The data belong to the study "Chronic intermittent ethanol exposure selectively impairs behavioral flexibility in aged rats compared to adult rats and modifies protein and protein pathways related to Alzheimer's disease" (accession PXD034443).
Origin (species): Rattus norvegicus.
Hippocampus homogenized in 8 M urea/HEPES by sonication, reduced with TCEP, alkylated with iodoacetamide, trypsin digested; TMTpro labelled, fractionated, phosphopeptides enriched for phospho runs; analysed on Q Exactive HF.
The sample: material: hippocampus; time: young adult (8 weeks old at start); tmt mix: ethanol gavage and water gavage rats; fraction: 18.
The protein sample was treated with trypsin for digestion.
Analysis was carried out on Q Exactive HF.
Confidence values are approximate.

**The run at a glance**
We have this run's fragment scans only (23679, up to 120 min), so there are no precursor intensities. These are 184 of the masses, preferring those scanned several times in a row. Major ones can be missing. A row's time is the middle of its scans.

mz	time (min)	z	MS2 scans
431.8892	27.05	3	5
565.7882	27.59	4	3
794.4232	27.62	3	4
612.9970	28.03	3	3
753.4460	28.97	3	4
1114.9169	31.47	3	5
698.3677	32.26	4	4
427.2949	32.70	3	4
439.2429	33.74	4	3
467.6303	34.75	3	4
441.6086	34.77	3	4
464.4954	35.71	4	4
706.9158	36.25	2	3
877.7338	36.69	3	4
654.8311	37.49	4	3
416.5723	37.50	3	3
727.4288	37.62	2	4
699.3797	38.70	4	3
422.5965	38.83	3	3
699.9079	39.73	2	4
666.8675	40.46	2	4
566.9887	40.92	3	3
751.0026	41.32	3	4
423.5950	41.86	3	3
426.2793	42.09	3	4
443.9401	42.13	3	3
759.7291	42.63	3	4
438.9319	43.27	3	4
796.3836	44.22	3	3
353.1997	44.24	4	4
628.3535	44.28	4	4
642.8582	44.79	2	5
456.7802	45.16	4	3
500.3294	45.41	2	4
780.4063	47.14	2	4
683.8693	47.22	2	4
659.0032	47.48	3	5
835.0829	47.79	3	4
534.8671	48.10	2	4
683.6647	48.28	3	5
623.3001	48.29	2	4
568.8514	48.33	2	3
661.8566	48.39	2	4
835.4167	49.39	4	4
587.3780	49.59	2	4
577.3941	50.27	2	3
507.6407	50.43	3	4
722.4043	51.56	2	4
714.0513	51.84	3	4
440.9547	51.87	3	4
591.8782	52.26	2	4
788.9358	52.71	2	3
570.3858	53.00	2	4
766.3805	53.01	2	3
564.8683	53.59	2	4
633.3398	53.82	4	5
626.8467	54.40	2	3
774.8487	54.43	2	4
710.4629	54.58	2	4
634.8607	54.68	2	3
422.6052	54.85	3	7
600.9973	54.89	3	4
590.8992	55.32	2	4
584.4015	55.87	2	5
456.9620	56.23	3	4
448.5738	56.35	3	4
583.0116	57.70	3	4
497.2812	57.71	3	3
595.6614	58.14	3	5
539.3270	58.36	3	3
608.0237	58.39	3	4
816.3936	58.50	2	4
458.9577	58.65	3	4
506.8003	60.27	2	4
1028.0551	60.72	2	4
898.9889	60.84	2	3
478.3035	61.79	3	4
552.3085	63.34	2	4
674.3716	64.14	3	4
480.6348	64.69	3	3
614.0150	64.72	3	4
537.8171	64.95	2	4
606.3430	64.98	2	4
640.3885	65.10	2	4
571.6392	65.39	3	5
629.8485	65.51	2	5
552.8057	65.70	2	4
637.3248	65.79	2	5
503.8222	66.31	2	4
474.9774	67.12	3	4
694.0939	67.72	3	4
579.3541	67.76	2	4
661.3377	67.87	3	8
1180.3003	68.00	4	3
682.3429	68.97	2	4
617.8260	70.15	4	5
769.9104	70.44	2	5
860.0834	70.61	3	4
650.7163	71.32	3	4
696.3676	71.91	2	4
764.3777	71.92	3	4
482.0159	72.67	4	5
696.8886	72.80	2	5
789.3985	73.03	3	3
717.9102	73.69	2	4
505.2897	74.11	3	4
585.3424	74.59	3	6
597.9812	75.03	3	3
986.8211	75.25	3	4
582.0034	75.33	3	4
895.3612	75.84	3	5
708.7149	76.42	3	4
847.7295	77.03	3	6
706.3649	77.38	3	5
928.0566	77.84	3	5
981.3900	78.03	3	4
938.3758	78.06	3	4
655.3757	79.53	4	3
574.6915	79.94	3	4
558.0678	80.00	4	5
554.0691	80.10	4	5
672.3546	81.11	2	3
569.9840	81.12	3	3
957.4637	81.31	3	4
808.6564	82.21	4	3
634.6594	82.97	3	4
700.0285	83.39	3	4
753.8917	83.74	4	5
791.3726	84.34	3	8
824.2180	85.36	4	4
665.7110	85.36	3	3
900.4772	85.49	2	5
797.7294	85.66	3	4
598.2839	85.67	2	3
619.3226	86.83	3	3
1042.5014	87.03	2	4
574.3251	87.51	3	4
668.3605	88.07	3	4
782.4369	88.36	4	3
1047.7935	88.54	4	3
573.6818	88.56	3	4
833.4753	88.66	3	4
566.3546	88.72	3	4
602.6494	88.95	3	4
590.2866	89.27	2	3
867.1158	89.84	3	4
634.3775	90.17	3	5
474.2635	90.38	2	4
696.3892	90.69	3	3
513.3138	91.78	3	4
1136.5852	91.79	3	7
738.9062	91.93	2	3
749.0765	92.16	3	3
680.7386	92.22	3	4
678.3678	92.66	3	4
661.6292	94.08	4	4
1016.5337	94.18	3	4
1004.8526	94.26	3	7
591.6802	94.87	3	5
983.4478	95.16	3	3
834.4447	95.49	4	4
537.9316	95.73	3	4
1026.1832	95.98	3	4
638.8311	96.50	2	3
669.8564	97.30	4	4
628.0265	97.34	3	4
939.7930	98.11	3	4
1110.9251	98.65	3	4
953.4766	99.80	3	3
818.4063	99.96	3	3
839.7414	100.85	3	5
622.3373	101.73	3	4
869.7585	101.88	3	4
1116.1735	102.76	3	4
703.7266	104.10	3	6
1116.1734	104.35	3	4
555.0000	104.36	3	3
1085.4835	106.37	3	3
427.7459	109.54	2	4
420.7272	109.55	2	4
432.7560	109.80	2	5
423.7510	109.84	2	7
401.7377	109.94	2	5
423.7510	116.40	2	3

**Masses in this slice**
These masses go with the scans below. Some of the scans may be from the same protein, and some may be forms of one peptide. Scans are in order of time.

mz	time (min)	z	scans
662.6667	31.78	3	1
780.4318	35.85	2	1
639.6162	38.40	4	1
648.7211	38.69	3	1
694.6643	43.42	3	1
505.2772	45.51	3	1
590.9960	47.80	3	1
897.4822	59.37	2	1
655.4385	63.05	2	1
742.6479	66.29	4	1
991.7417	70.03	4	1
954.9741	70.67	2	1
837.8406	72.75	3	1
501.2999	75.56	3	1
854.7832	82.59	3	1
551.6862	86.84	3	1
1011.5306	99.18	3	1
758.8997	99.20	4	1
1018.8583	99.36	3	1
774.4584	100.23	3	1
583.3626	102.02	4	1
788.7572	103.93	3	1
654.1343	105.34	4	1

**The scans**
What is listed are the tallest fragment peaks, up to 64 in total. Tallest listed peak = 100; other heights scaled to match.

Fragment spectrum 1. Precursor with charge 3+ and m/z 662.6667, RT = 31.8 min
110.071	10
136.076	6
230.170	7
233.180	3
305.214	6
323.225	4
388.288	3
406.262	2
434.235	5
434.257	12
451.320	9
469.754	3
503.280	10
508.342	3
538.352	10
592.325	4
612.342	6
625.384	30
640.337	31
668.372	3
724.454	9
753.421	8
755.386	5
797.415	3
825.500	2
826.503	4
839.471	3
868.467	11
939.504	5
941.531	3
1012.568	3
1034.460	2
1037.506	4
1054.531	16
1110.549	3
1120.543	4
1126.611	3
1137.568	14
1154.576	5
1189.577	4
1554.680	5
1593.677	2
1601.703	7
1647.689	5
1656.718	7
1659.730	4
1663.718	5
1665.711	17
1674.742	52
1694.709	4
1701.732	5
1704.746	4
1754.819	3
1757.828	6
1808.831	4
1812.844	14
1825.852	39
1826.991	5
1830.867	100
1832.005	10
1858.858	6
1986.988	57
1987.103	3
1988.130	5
Match: [+304.2071]-EASYYRDEC[+57.0215]GK[+304.2071]
Posterior probability: 0.90
Source protein: ERC protein 2 (Erc2, Q8K3M6)
Fragment annotation: Imm-Y 136.076; whole tag 305.214; a1 406.262; b1 434.257; y1 451.320; y2 508.342; b3 592.325; y3 668.372; b4 755.386; y4 797.415; b7 1189.577

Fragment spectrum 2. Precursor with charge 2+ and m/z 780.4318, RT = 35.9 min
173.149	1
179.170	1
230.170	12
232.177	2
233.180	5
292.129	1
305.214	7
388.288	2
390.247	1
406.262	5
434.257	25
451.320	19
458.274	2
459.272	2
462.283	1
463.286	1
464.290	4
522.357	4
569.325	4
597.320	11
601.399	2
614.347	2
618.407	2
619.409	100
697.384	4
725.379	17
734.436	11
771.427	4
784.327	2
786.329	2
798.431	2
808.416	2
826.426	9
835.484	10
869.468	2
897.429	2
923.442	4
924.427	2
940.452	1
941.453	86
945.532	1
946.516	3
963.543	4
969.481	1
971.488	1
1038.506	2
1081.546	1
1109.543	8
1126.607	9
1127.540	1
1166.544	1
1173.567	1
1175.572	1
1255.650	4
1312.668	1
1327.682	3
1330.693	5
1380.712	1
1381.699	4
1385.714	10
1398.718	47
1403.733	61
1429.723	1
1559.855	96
Match: [+304.2071]-EYQTDPAK[+304.2071]
Posterior probability: 0.99
Source protein: Protein unc-13 homolog A (Unc13a, Q62768)
Fragment annotation: internal YQ 292.129; whole tag 305.214; a1 406.262; b1 434.257; y1 451.320; y2 522.357; a2 569.325; b2 597.320; y3-H2O 601.399; y3 619.409; a3 697.384; b3 725.379; y4 734.436; precursor-H2O^2 771.427; a4 798.431; b4-H2O 808.416; b4 826.426; y5 835.484; b5-H2O 923.442; b5-NH3 924.427; b5 941.453; y6-H2O 945.532; y6-NH3 946.516; y6 963.543; b6 1038.506; a7 1081.546; b7 1109.543; y7 1126.607; precursor 1559.855

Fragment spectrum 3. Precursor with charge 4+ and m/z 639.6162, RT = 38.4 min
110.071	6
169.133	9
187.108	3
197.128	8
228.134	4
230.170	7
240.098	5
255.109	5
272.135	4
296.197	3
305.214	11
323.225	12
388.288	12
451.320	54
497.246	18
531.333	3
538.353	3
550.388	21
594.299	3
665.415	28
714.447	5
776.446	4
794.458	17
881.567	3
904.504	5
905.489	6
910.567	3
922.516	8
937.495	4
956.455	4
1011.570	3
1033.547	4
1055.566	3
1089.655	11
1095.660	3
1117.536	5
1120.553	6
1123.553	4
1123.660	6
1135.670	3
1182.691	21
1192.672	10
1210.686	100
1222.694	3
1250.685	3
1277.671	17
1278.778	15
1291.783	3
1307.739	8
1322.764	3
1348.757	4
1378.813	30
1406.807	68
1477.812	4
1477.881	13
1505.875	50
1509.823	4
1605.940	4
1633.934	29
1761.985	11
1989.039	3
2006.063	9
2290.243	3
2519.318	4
Match: DRPQPPSK[+304.2071]PVVQQEDVK[+304.2071]
Posterior probability: 0.98
Source protein: Sidekick cell adhesion molecule 2 (Sdk2, A0A0G2K999)
Fragment annotation: internal PV-CO 169.133; internal PV 197.128; internal VQ 228.134; b2-NH3 255.109; b2 272.135; internal PVV 296.197; whole tag 305.214; y1 451.320; b4 497.246; y2 550.388; b5 594.299; y3 665.415; internal PPSK[+304.2071] 714.447; y4-H2O 776.446; y4 794.458; y5-H2O 904.504; y5-NH3 905.489; internal PPSK[+304.2071]PV 910.567; y5 922.516; y6-NH3 1033.547; a8 1182.691; b8-H2O 1192.672; b8 1210.686; b9 1307.739; a10 1378.813; b10 1406.807; a11 1477.881; b11 1505.875; a12 1605.940; b12 1633.934; b13 1761.985; b15-NH3 1989.039; b15 2006.063

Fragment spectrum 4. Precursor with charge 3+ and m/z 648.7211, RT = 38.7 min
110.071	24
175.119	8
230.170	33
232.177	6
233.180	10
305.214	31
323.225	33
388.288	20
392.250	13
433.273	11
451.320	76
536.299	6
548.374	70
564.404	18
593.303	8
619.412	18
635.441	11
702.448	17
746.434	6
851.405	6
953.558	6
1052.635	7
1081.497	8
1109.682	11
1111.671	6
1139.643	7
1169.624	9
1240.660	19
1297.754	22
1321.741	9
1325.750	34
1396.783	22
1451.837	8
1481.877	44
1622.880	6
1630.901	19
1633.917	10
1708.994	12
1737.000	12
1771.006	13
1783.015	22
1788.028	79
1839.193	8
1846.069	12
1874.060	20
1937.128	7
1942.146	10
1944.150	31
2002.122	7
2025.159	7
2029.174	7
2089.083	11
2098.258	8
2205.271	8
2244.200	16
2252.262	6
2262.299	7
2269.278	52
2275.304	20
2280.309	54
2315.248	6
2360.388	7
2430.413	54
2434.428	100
Match: [+304.2071]-SK[+304.2071]NNSWAPK[+304.2071]
Posterior probability: 0.80
Source protein: Protein unc-13 homolog A (Unc13a, Q62768), if the peptide is right
Fragment annotation: whole tag 305.214; b1 392.250; y1 451.320; y2 548.374; y3 619.412; b4 1052.635; a6 1297.754; b6 1325.750; b7 1396.783; precursor 1944.150
Probable co-eluting peptide: [+304.2071]-TSPSK[+304.2071]PSSAPALRPGPK[+304.2071] (4+), giving y4 702.448; b5 1109.682; b9 1451.837; y12 1481.877; y15 2098.258

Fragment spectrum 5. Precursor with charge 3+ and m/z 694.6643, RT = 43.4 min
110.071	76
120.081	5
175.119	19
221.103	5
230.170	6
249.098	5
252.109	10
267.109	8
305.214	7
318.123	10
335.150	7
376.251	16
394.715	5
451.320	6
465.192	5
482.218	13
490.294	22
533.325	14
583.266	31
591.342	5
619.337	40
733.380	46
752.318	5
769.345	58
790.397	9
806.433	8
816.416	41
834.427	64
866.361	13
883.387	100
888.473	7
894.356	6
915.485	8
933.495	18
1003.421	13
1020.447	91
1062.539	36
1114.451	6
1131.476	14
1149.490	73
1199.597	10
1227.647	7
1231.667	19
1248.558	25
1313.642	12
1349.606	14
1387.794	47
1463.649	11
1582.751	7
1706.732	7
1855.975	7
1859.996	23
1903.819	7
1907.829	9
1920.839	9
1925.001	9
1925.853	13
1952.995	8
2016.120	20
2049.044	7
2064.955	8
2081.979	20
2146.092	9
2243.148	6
Match: [+304.2071]-ANENTVEHNWTFC[+57.0215]R
Posterior probability: 0.99
Source protein: Potassium channel tetramerization domain containing 6 (Kctd6, A0ABK0LS13)
Fragment annotation: Imm-H 110.071; Imm-F 120.081; y1 175.119; internal EH-H2O 249.098; internal HN 252.109; internal EH 267.109; whole tag 305.214; y2-NH3 318.123; y2 335.150; b1 376.251; y3-NH3 465.192; y3 482.218; b2 490.294; y4 583.266; a3 591.342; b3 619.337; b4 733.380; y5-NH3 752.318; y5 769.345; a5 806.433; b5-H2O 816.416; b5 834.427; y6-NH3 866.361; y6 883.387; b6-H2O 915.485; b6 933.495; y7-NH3 1003.421; y7 1020.447; b7 1062.539; y8-H2O 1131.476; y8 1149.490; b8 1199.597; y9 1248.558; b9 1313.642; y10 1349.606; y11 1463.649; b11-H2O 1582.751; y13 1706.732; precursor 2081.979

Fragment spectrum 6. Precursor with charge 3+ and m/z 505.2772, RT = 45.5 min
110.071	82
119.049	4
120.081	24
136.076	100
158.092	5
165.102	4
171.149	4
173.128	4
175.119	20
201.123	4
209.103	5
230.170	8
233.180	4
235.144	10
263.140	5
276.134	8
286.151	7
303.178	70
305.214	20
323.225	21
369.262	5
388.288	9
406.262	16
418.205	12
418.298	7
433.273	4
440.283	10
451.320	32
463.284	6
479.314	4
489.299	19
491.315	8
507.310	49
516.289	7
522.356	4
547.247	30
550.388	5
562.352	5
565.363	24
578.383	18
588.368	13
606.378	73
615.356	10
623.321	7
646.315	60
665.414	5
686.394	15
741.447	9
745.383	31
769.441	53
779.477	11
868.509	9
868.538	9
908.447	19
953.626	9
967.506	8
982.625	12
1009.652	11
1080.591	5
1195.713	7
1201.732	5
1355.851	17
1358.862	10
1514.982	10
Match: [+304.2071]-TTVYVVEDQR
Posterior probability: 0.99
Source protein: Cysteine-rich and transmembrane domain-containing protein 1 (Cystm1, D3ZR95)
Fragment annotation: Imm-Y 136.076; y1-NH3 158.092; internal TV-CO 173.128; y1 175.119; internal TV 201.123; internal VY-CO 235.144; internal VY 263.140; y2-NH3 286.151; y2 303.178; whole tag 305.214; b1 406.262; y3 418.205; a2 479.314; b2-H2O 489.299; b2 507.310; y4 547.247; a3 578.383; b3-H2O 588.368; b3 606.378; y5 646.315; a4 741.447; y6 745.383; b4 769.441; b5 868.509; y7 908.447

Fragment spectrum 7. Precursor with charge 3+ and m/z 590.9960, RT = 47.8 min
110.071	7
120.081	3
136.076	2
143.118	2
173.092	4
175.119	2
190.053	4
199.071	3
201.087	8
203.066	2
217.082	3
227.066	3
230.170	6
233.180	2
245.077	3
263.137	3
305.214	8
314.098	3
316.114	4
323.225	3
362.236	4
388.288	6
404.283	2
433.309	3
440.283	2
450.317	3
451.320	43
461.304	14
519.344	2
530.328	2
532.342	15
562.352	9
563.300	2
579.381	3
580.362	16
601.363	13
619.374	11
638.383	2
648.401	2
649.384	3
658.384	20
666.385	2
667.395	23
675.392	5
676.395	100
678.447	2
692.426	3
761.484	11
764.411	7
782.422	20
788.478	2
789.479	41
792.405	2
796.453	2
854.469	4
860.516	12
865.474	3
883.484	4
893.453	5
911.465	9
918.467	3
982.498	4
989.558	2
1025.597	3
Match: [+304.2071]-GVASGLAEDSEK[+304.2071]
Posterior probability: 0.99
Source protein: Neuron navigator 3 (Nav3, A0A8I6ANV3)
Fragment annotation: internal AE-CO 173.092; internal SE-H2O 199.071; internal AE 201.087; internal DS 203.066; internal SE 217.082; internal ED-H2O 227.066; internal ED 245.077; whole tag 305.214; internal AED 316.114; b1 362.236; a2 433.309; y1 451.320; b2 461.304; b3 532.342; y2-H2O 562.352; y2 580.362; b4-H2O 601.363; b4 619.374; a5 648.401; y3-H2O 649.384; b5-H2O 658.384; y3 667.395; b5 676.395; a6 761.484; y4-H2O 764.411; y4 782.422; b6 789.479; b7 860.516; y5-H2O 893.453; y5 911.465; y6 982.498; b8 989.558

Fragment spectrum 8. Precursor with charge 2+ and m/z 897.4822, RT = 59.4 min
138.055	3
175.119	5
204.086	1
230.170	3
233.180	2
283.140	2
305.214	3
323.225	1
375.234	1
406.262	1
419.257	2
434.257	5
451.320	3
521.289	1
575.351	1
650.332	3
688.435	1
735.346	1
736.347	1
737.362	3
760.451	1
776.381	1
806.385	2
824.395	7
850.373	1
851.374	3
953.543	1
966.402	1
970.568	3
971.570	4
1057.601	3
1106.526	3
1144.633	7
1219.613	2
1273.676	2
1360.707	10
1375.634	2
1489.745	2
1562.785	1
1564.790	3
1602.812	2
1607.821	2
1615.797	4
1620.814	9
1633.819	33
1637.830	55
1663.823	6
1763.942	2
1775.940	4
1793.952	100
Match: [+304.2071]-ESESSPGQLSISLR
Posterior probability: 0.99
Source protein: Tyrosine-protein kinase (Abl2, F1M0N1)
Fragment annotation: y1 175.119; internal PGQ 283.140; whole tag 305.214; y3 375.234; a1 406.262; b1 434.257; b2 521.289; y5 575.351; b3 650.332; y6 688.435; b4 737.362; b5-H2O 806.385; b5 824.395; y9-NH3 953.543; y9 970.568; y9 M+1 971.570; y10 1057.601; b8 1106.526; y11 1144.633; b9 1219.613; y12 1273.676; y13 1360.707; b12-NH3 1489.745; b13-NH3 1602.812; precursor 1793.952

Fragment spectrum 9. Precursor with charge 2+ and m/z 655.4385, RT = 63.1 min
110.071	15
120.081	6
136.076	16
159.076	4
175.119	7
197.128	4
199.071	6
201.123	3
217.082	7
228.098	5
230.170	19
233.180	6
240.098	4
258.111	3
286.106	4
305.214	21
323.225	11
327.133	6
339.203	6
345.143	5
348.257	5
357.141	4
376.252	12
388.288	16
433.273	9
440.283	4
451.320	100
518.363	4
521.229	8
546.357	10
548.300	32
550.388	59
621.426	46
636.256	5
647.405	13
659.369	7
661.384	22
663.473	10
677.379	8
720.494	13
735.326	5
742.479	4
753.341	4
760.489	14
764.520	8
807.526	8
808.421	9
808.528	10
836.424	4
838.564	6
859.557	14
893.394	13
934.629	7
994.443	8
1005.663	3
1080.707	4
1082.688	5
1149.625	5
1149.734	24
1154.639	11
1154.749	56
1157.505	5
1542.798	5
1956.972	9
Match: [+304.2071]-AGLTLVK[+304.2071]
Posterior probability: 0.90
Source protein: F-box/WD repeat-containing protein 9 (Fbxw9, A6IY33)
Fragment annotation: whole tag 305.214; a1 348.257; b1 376.252; b2 433.273; y1 451.320; a3 518.363; b3 546.357; y2 550.388; b4 647.405; y3 663.473; b5-H2O 742.479; b5 760.489; y4 764.520; b6 859.557; y6 934.629

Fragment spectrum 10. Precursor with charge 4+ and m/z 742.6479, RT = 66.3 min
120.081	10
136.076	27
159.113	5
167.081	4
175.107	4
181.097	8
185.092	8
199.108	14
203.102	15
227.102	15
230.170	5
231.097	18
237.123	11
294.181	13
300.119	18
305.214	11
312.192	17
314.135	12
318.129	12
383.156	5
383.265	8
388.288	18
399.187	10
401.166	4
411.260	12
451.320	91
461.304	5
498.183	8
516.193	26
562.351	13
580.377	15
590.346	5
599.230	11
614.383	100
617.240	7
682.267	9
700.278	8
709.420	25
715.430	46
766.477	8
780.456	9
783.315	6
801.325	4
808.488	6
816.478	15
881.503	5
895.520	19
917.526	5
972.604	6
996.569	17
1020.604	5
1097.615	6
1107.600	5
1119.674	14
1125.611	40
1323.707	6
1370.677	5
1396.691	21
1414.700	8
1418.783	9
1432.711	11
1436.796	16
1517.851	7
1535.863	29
Match: TESVFK[+304.2071]EPTLVPESSDTTTYK[+304.2071]
Posterior probability: 0.99
Source protein: NADH dehydrogenase [ubiquinone] flavoprotein 3, mitochondrial (Ndufv3, Q6PCU8)
Fragment annotation: Imm-F 120.081; Imm-Y 136.076; internal PT-H2O 181.097; internal PT 199.108; a2 203.102; internal EP 227.102; b2 231.097; internal PTL-H2O 294.181; b3-H2O 300.119; whole tag 305.214; internal PTL 312.192; internal PES 314.135; b3 318.129; b4-H2O 399.187; internal PESS 401.166; internal PTLV 411.260; y1 451.320; internal PESSD 516.193; internal K[+304.2071]E 562.351; internal FK[+304.2071] 580.377; y2 614.383; internal PESSDT 617.240; internal FK[+304.2071]E 709.420; y3 715.430; internal SVFK[+304.2071] 766.477; internal VFK[+304.2071]E 808.488; y4 816.478; y5 917.526; b6 996.569; a7 1097.615; b7-H2O 1107.600; b7 1125.611; b9 1323.707; y10-H2O 1414.700; b10-H2O 1418.783; y10 1432.711; b10 1436.796; b11-H2O 1517.851; b11 1535.863

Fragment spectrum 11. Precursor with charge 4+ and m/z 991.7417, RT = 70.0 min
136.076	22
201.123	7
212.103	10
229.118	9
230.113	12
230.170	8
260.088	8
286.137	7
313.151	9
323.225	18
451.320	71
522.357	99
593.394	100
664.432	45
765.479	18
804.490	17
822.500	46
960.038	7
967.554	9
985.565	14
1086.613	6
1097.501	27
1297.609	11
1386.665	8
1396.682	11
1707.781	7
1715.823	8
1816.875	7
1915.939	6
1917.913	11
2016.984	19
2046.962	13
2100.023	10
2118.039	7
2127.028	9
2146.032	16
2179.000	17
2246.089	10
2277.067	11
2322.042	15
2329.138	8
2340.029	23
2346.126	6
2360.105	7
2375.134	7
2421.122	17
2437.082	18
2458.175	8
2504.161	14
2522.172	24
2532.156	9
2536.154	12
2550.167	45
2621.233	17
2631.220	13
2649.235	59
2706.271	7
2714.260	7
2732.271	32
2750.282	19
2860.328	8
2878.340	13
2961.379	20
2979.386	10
Match: [+304.2071]-LDGSMETTSEIVDSASHDC[+57.0215]PLVTQTYGTAAAK[+304.2071]
Posterior probability: 0.90
Source protein: WD repeat domain phosphoinositide-interacting protein 2 (Wipi2, Q6AY57)
Fragment annotation: Imm-Y 136.076; internal VT 201.123; internal TQ-H2O 212.103; internal TQ 230.113; internal DGS 260.088; y1 451.320; y2 522.357; y3 593.394; y4 664.432; y5 765.479; y6-H2O 804.490; y6 822.500; y7-H2O 967.554; y7 985.565; y8 1086.613; b17-H2O 2046.962; b19 2340.029; b20 2437.082; a21 2522.172; b21-H2O 2532.156; b21 2550.167; a22 2621.233; b22-H2O 2631.220; b22 2649.235; b23-H2O 2732.271; b23 2750.282; b24-H2O 2860.328; b24 2878.340; b25-H2O 2961.379; b25 2979.386

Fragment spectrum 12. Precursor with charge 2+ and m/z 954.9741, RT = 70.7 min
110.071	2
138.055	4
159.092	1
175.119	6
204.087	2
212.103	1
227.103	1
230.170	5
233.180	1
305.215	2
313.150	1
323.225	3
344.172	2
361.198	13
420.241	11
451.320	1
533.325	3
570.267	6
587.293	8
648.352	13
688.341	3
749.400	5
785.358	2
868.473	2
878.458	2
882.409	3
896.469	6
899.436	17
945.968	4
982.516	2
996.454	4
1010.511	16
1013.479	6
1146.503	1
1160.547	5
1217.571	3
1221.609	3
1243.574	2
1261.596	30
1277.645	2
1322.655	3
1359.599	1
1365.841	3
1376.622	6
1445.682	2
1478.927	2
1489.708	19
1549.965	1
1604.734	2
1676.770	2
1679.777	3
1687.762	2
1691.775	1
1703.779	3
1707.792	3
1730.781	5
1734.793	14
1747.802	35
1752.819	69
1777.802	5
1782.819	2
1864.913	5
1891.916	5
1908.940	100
Match: [+304.2071]-DLDTFNPNTPEWR
Posterior probability: 0.99
Source protein: Sortilin-related VPS10 domain containing receptor 2 (Sorcs2, D3ZW09)
Fragment annotation: Imm-W 159.092; y1 175.119; whole tag 305.215; internal PNT 313.150; y2-NH3 344.172; y2 361.198; b1 420.241; b2 533.325; y4-NH3 570.267; y4 587.293; b3 648.352; y5 688.341; b4 749.400; y6-NH3 785.358; a5 868.473; b5-H2O 878.458; y7-NH3 882.409; b5 896.469; y7 899.436; precursor-H2O^2 945.968; a6 982.516; y8-NH3 996.454; b6 1010.511; y8 1013.479; y9 1160.547; b8 1221.609; y10-H2O 1243.574; y10 1261.596; b9 1322.655; y11-NH3 1359.599; y11 1376.622; y12 1489.708; precursor 1908.940

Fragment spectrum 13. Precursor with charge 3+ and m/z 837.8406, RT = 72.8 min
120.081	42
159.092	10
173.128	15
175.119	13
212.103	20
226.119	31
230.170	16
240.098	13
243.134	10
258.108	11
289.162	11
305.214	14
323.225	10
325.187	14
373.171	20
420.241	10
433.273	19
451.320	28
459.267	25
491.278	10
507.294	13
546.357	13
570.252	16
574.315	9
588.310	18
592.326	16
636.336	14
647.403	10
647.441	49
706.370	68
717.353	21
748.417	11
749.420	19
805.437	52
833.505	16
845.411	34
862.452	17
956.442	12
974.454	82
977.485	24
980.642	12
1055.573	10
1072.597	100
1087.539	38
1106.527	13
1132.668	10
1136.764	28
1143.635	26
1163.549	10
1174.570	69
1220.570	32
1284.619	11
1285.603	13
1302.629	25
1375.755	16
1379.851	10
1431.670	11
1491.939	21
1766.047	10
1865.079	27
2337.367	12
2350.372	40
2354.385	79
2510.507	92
Match: [+304.2071]-QITVSWLQDGK[+304.2071]PVK[+304.2071]
Posterior probability: 0.99
Source protein: Igh-6 protein (Igh-6, Q569B3)
Fragment annotation: Imm-W 159.092; whole tag 305.214; b1 433.273; y1 451.320; b2 546.357; b3 647.403; y3 647.441; b5 833.505; b7 1132.668; y5 1136.764; b9 1375.755; y7 1379.851; y10 1766.047; b11 1865.079

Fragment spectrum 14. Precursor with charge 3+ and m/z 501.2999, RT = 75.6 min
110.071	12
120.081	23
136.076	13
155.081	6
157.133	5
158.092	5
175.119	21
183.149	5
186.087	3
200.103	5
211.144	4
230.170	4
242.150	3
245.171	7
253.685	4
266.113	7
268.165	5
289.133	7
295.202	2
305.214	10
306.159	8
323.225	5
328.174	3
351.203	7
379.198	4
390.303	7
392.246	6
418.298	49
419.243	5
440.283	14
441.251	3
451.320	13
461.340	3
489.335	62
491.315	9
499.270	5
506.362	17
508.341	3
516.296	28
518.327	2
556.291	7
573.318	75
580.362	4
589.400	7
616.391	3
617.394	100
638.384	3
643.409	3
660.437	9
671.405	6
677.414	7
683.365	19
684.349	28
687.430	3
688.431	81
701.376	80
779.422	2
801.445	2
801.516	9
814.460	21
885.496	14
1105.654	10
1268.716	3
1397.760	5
Match: [+304.2071]-LAQALQGPLMR
Posterior probability: 0.99
Source protein: Malonyl-CoA decarboxylase, mitochondrial (Mlycd, Q920F5)
Fragment annotation: internal GP 155.081; y1-NH3 158.092; y1 175.119; internal PL-CO 183.149; internal QG 186.087; internal AQ 200.103; internal PL 211.144; internal LQ 242.150; internal GPL 268.165; y2-NH3 289.133; whole tag 305.214; y2 306.159; a1 390.303; b1 418.298; y3 419.243; a2 461.340; b2 489.335; y4-NH3 499.270; y4 516.296; y5-NH3 556.291; y5 573.318; a3 589.400; b3 617.394; a4 660.437; b4-NH3 671.405; y6-NH3 684.349; b4 688.431; y6 701.376; b5 801.516; y7 814.460; y8 885.496

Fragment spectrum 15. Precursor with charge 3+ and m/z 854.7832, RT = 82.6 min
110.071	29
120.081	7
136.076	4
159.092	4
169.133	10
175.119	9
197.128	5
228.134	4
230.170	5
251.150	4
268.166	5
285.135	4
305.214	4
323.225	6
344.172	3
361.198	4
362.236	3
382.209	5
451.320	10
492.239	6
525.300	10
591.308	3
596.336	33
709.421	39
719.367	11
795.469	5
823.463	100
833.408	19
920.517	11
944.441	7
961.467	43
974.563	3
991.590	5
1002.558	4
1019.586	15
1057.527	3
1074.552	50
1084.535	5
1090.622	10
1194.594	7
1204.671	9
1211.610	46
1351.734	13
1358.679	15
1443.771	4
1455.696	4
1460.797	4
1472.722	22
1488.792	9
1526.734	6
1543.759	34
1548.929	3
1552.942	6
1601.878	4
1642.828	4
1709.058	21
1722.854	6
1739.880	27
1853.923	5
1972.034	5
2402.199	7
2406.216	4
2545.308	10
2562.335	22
Match: [+304.2071]-GYALNPVANFHLQNGAVMWR
Posterior probability: 0.99
Source protein: Malonyl-CoA decarboxylase, mitochondrial (Mlycd, Q920F5)
Fragment annotation: Imm-H 110.071; Imm-F 120.081; Imm-Y 136.076; Imm-W 159.092; internal PV-CO 169.133; y1 175.119; internal PV 197.128; internal LN 228.134; internal HL 251.150; internal PVA 268.166; internal FH 285.135; whole tag 305.214; y2-NH3 344.172; y2 361.198; b1 362.236; internal NPVA 382.209; y3 492.239; b2 525.300; y4 591.308; b3 596.336; b4 709.421; y6 719.367; a5 795.469; b5 823.463; y7 833.408; b6 920.517; y8-NH3 944.441; y8 961.467; a7 991.590; b7-NH3 1002.558; b7 1019.586; y9-NH3 1057.527; y9 1074.552; b8 1090.622; b9 1204.671; y10 1211.610; b10 1351.734; y11 1358.679; y12-NH3 1455.696; a11 1460.797; y12 1472.722; b11 1488.792; y13-NH3 1526.734; y13 1543.759; b12 1601.878; y14 1642.828; y15-NH3 1722.854; y15 1739.880; y16 1853.923; b16 1972.034; precursor 2562.335

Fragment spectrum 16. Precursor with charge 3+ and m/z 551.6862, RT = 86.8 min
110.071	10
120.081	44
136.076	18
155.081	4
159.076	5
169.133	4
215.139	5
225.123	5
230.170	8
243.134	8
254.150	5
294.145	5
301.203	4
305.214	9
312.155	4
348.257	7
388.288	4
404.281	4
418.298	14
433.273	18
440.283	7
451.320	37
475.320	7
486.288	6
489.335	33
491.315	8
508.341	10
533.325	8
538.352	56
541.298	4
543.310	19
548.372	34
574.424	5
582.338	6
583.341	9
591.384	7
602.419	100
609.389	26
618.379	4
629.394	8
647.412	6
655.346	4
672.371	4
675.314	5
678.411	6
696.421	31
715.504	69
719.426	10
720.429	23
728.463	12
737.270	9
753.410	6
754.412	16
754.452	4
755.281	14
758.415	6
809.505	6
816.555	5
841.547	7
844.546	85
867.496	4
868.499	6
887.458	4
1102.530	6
Match: [+304.2071]-IALLELSASK[+304.2071]
Posterior probability: 0.99
Source protein: ERC protein 2 (Erc2, Q8K3M6)
Fragment annotation: internal SA 159.076; internal LE-CO 215.139; internal LE-H2O 225.123; internal LE 243.134; whole tag 305.214; b1 418.298; y1 451.320; b2 489.335; y2 538.352; a3 574.424; y3-H2O 591.384; b3 602.419; y3 609.389; y9^2 618.379; y4-H2O 678.411; y4 696.421; b4 715.504; y5 809.505; a5 816.555; b5 844.546

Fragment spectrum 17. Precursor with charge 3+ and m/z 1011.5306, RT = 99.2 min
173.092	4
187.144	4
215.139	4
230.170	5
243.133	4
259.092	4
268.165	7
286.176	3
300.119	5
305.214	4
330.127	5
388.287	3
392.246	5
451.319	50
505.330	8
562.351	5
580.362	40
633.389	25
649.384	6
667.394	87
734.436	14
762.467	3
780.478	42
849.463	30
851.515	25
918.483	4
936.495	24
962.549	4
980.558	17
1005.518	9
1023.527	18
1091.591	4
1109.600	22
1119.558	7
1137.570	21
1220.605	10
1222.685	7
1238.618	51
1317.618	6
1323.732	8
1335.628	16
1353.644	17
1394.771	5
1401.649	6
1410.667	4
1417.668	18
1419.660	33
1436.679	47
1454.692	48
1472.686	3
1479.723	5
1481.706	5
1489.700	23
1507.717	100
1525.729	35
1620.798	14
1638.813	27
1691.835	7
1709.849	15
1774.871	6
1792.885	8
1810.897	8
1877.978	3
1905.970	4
Match: [+304.2071]-SLQTDSSNTDTALATLEEALSEK[+304.2071]
Posterior probability: 0.99
Source protein: ERC protein 2 (Erc2, Q8K3M6)
Fragment annotation: internal TA 173.092; internal TL-CO 187.144; internal TL 215.139; internal LE 243.133; internal EE 259.092; internal TAL-H2O 268.165; internal TAL 286.176; whole tag 305.214; internal EEA 330.127; b1 392.246; y1 451.319; b2 505.330; y2-H2O 562.351; y2 580.362; b3 633.389; y3-H2O 649.384; y3 667.394; b4 734.436; y4-H2O 762.467; y4 780.478; b5 849.463; y5 851.515; b6-H2O 918.483; b6 936.495; y6-H2O 962.549; y6 980.558; b7 1023.527; y7-H2O 1091.591; y7 1109.600; b8-H2O 1119.558; b8 1137.570; b9-H2O 1220.605; y8 1222.685; b9 1238.618; y9 1323.732; b10-H2O 1335.628; b10 1353.644; y10 1394.771; b11-H2O 1436.679; b11 1454.692; b12-H2O 1507.717; b12 1525.729; b13-H2O 1620.798; b13 1638.813; b14-H2O 1691.835; b14 1709.849; b15-H2O 1792.885; b15 1810.897; b16-H2O 1905.970

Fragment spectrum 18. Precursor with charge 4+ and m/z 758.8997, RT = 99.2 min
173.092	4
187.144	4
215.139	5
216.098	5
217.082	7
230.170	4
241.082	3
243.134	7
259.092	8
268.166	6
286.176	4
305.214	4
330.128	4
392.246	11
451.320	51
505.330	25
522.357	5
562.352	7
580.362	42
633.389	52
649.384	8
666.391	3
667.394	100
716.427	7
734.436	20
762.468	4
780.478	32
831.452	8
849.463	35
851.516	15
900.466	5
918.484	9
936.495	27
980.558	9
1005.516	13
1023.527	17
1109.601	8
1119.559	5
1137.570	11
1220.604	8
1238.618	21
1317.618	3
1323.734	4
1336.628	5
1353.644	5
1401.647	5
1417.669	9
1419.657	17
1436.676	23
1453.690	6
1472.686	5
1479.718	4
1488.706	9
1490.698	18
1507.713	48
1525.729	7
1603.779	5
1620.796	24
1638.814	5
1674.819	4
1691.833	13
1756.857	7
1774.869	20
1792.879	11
The same neutral mass as scan 17, at another charge and at about the same time. The peaks in common include that scan's y1, y2, y3, y4, y5, y6, y7 and y9.
Match: [+304.2071]-SLQTDSSNTDTALATLEEALSEK[+304.2071]
Posterior probability: 0.99
Source protein: ERC protein 2 (Erc2, Q8K3M6)
Fragment annotation: internal TA 173.092; internal TL-CO 187.144; internal TL 215.139; internal NT 216.098; internal TD 217.082; internal EE-H2O 241.082; internal LE 243.134; internal EE 259.092; internal TAL-H2O 268.166; internal TAL 286.176; whole tag 305.214; internal EEA 330.128; b1 392.246; y1 451.320; b2 505.330; y2-H2O 562.352; y2 580.362; b3 633.389; y3-H2O 649.384; y3 667.394; b4-H2O 716.427; b4 734.436; y4-H2O 762.468; y4 780.478; b5-H2O 831.452; b5 849.463; y5 851.516; b6-H2O 918.484; b6 936.495; y6 980.558; b7 1023.527; y7 1109.601; b8-H2O 1119.559; b8 1137.570; b9-H2O 1220.604; b9 1238.618; y9 1323.734; b10-NH3 1336.628; b10 1353.644; b11-H2O 1436.676; b12-H2O 1507.713; b12 1525.729; b13-H2O 1620.796; b13 1638.814; b14-H2O 1691.833; b15-H2O 1792.879

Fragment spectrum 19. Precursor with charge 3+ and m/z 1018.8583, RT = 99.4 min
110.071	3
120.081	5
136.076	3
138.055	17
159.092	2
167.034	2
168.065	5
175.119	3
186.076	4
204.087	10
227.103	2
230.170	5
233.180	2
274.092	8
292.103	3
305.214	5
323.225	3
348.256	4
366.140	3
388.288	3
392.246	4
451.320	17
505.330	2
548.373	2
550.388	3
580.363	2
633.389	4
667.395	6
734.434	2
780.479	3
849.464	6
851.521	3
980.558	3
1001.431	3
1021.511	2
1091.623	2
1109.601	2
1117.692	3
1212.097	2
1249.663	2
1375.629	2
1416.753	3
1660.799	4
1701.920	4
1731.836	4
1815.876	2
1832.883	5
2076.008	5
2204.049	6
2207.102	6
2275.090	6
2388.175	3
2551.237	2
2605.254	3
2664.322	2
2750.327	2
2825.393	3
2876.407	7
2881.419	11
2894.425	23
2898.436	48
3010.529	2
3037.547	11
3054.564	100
Compared with scan 17, this peptide measures about 21.98 Da heavier. Recurring here: scan 17's b5, y1, y2, y3, y4, y5, y6 and y7. Moved by the same mass: scan 17's b10 to 1375.629, b13 to 1660.799, b14 to 1731.836, b15 to 1832.883.
Match: [+304.2071]-SLQTDSSNTDTALATLEEALSEK[+304.2071], carrying a sodium ion in place of a proton (+21.982 Da) at an undetermined site
Posterior probability: 0.90
Source protein: ERC protein 2 (Erc2, Q8K3M6)
Fragment annotation: whole tag 305.214; b1 392.246; y1 451.320; b2 505.330; y2 580.363; b3 633.389; y3 667.395; b4 734.434; y4 780.479; b5 849.464; y5 851.521; y6 980.558; y7 1109.601; b10 1375.629; b13 1660.799; b14 1731.836; b15 1832.883; b18 2204.049; b19 2275.090; b20 2388.175; precursor 3054.564

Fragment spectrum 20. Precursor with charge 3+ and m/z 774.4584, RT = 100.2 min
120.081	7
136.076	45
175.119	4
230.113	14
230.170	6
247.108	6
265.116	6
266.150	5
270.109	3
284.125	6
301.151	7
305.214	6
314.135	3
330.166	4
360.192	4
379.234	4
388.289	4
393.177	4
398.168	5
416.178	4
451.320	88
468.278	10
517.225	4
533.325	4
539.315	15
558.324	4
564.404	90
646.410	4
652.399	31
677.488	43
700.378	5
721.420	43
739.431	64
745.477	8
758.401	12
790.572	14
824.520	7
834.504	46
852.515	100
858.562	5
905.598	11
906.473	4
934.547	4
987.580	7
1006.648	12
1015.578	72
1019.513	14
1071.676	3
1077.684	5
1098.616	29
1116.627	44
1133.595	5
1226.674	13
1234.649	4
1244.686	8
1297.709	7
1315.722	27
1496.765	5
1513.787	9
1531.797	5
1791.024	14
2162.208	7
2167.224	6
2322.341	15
Match: [+304.2071]-YALSLYTQATDLLIK[+304.2071]
Posterior probability: 0.99
Source protein: Protein unc-13 homolog A (Unc13a, Q62768)
Fragment annotation: Imm-Y 136.076; internal TQ 230.113; internal YT-H2O 247.108; internal YT 265.116; internal TQA 301.151; whole tag 305.214; internal TDL 330.166; internal YTQ 393.177; internal QATD 416.178; y1 451.320; b1 468.278; b2 539.315; y2 564.404; b3 652.399; y3 677.488; b4-H2O 721.420; b4 739.431; y4 790.572; a5 824.520; b5-H2O 834.504; b5 852.515; y5 905.598; a6 987.580; y6 1006.648; b6 1015.578; y7 1077.684; b7-H2O 1098.616; b7 1116.627; b8-H2O 1226.674; b8 1244.686; b9-H2O 1297.709; b9 1315.722; b11-H2O 1513.787; b11 1531.797

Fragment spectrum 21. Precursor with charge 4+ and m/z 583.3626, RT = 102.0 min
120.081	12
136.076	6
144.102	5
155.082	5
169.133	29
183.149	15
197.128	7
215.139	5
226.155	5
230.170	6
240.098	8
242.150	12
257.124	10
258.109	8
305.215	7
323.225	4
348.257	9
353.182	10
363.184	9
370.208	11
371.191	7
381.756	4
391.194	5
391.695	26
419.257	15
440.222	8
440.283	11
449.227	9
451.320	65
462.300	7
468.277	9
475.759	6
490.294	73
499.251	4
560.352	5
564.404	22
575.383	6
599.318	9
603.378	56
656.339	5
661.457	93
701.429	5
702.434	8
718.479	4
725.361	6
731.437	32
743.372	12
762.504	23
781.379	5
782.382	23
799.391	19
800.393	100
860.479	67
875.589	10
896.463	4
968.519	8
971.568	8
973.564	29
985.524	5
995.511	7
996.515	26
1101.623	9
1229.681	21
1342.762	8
Match: [+304.2071]-NALQELQQIIITPIK[+304.2071]
Posterior probability: 0.99
Source protein: Sterile alpha motif domain containing 4B (Samd4b, A0A1W2Q6J6)
Fragment annotation: internal IT-H2O 197.128; internal IT 215.139; internal QE-H2O 240.098; internal LQ 242.150; internal QQ 257.124; internal QE 258.109; whole tag 305.215; internal LQE-H2O 353.182; internal LQQ 370.208; internal LQE 371.191; y4^2 381.756; b1 419.257; y1 451.320; a2 462.300; b2 490.294; internal QELQ 499.251; y2 564.404; a3 575.383; b3 603.378; y3 661.457; b4 731.437; y4 762.504; b5 860.479; y5 875.589; b6 973.564; b7 1101.623; b8 1229.681; b9 1342.762

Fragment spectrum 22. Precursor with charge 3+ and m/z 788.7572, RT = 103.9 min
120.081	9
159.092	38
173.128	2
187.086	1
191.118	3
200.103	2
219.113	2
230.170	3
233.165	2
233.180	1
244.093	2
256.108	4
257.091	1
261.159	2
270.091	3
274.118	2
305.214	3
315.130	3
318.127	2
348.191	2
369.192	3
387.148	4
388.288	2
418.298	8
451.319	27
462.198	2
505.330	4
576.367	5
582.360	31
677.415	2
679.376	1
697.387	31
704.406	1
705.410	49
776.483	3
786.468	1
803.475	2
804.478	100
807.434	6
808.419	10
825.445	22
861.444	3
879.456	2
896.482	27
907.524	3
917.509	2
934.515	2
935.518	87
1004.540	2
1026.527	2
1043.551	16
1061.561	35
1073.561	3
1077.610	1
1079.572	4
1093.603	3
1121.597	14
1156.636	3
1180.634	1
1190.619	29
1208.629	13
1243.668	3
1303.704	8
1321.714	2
Match: [+304.2071]-ISAEVMWSLFAQDMK[+304.2071]
Posterior probability: 0.99
Source protein: Protein unc-13 homolog A (Unc13a, Q62768)
Fragment annotation: Imm-F 120.081; Imm-W 159.092; internal FA-CO 191.118; internal AQ 200.103; internal FA 219.113; internal LF-CO 233.165; internal QD 244.093; internal WS-H2O 256.108; internal LF 261.159; internal WS 274.118; whole tag 305.214; internal AQD 315.130; internal MW 318.127; internal SLF 348.191; b1 418.298; y1 451.319; internal FAQD 462.198; b2 505.330; b3 576.367; y2 582.360; a4 677.415; y3-H2O 679.376; y3 697.387; b4 705.410; a5 776.483; b5-H2O 786.468; b5 804.478; y4-H2O 807.434; y4-NH3 808.419; y4 825.445; y5-NH3 879.456; y5 896.482; a6 907.524; b6-H2O 917.509; b6 935.518; y6-NH3 1026.527; y6 1043.551; a7 1093.603; b7 1121.597; y7 1156.636; a8 1180.634; b8-H2O 1190.619; b8 1208.629; y8 1243.668; b9-H2O 1303.704; b9 1321.714

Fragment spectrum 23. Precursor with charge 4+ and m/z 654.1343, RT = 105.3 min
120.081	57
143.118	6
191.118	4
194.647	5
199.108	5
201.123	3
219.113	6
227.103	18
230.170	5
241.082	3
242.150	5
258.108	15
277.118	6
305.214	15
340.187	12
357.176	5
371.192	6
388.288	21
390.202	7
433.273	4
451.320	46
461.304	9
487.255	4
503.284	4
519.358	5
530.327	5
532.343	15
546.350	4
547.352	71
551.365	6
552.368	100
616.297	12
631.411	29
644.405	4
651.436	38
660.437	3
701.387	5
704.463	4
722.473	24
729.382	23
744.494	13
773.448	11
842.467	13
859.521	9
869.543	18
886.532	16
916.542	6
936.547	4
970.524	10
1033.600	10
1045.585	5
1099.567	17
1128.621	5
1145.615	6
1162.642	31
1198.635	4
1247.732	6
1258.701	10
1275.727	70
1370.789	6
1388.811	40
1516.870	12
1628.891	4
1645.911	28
Match: NK[+304.2071]PEIFELIQEVFAVTK[+304.2071]
Posterior probability: 0.99
Source protein: Protein unc-13 homolog A (Unc13a, Q62768)
Fragment annotation: Imm-F 120.081; internal FA-CO 191.118; internal PE-CO 199.108; internal VT 201.123; internal FA 219.113; internal PE 227.103; internal IQ 242.150; internal QE 258.108; internal FE 277.118; whole tag 305.214; internal PEI 340.187; internal QEV 357.176; internal IQE 371.192; internal EIF 390.202; y1 451.320; internal PEIF 487.255; internal IFEL 503.284; a2 519.358; b2-NH3 530.327; b2 547.352; y2 552.368; internal PEIFE 616.297; b3 644.405; y3 651.436; y4-H2O 704.463; y4 722.473; internal PEIFEL 729.382; b4 773.448; y5 869.543; b5 886.532; b6 1033.600; b7-NH3 1145.615; b7 1162.642; a8 1247.732; b8-NH3 1258.701; b8 1275.727; b9-H2O 1370.789; b9 1388.811; b10 1516.870; b11-NH3 1628.891; b11 1645.911

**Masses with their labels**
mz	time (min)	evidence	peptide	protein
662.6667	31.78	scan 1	[+304.2071]-EASYYRDEC[+57.0215]GK[+304.2071]	Erc2
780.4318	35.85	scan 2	[+304.2071]-EYQTDPAK[+304.2071]	Unc13a
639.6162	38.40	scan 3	DRPQPPSK[+304.2071]PVVQQEDVK[+304.2071]	Sdk2
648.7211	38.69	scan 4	[+304.2071]-SK[+304.2071]NNSWAPK[+304.2071] (uncertain)	Unc13a, if the peptide is right
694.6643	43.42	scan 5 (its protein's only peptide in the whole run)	[+304.2071]-ANENTVEHNWTFC[+57.0215]R	Kctd6 (rests on one peptide)
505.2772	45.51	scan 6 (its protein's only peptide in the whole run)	[+304.2071]-TTVYVVEDQR	Cystm1 (rests on one peptide)
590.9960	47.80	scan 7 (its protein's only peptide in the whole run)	[+304.2071]-GVASGLAEDSEK[+304.2071]	Nav3 (rests on one peptide)
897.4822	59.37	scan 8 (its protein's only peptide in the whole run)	[+304.2071]-ESESSPGQLSISLR	Abl2 (rests on one peptide)
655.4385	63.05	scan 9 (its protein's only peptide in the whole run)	[+304.2071]-AGLTLVK[+304.2071]	Fbxw9 (rests on one peptide)
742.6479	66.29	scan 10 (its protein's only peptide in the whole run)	TESVFK[+304.2071]EPTLVPESSDTTTYK[+304.2071]	Ndufv3 (rests on one peptide)
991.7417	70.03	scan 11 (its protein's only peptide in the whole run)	[+304.2071]-LDGSMETTSEIVDSASHDC[+57.0215]PLVTQTYGTAAAK[+304.2071]	Wipi2 (rests on one peptide)
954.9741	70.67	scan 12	[+304.2071]-DLDTFNPNTPEWR	Sorcs2
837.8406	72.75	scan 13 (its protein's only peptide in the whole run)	[+304.2071]-QITVSWLQDGK[+304.2071]PVK[+304.2071]	Igh-6 (rests on one peptide)
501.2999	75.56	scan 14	[+304.2071]-LAQALQGPLMR	Mlycd
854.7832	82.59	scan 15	[+304.2071]-GYALNPVANFHLQNGAVMWR	Mlycd
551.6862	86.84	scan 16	[+304.2071]-IALLELSASK[+304.2071]	Erc2
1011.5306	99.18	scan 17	[+304.2071]-SLQTDSSNTDTALATLEEALSEK[+304.2071]	Erc2
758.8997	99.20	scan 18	[+304.2071]-SLQTDSSNTDTALATLEEALSEK[+304.2071]	Erc2
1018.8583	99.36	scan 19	[+304.2071]-SLQTDSSNTDTALATLEEALSEK[+304.2071] and a sodium ion in place of a proton (+21.982 Da), position not fixed by the fragments	Erc2
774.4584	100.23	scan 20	[+304.2071]-YALSLYTQATDLLIK[+304.2071]	Unc13a
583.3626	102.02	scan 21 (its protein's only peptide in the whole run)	[+304.2071]-NALQELQQIIITPIK[+304.2071]	Samd4b (rests on one peptide)
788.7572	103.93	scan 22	[+304.2071]-ISAEVMWSLFAQDMK[+304.2071]	Unc13a
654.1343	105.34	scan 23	NK[+304.2071]PEIFELIQEVFAVTK[+304.2071]	Unc13a

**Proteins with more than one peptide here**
- Scans 1, 16, 17, 18 and 19: 3 peptides of ERC protein 2 (Erc2, Q8K3M6). These scans cover residues 571-593, 711-721 and 870-879 of its 957 residues.
- Scans 2, 20, 22 and 23: 4 peptides of Protein unc-13 homolog A (Unc13a, Q62768). These scans cover residues 650-666, 1035-1042, 1095-1109 and 1509-1523 of its 1735 residues. Scan 4 may belong here too.
- Scans 14 and 15: 2 peptides of Malonyl-CoA decarboxylase, mitochondrial (Mlycd, Q920F5). These scans cover residues 389-399 and 412-431 of its 492 residues.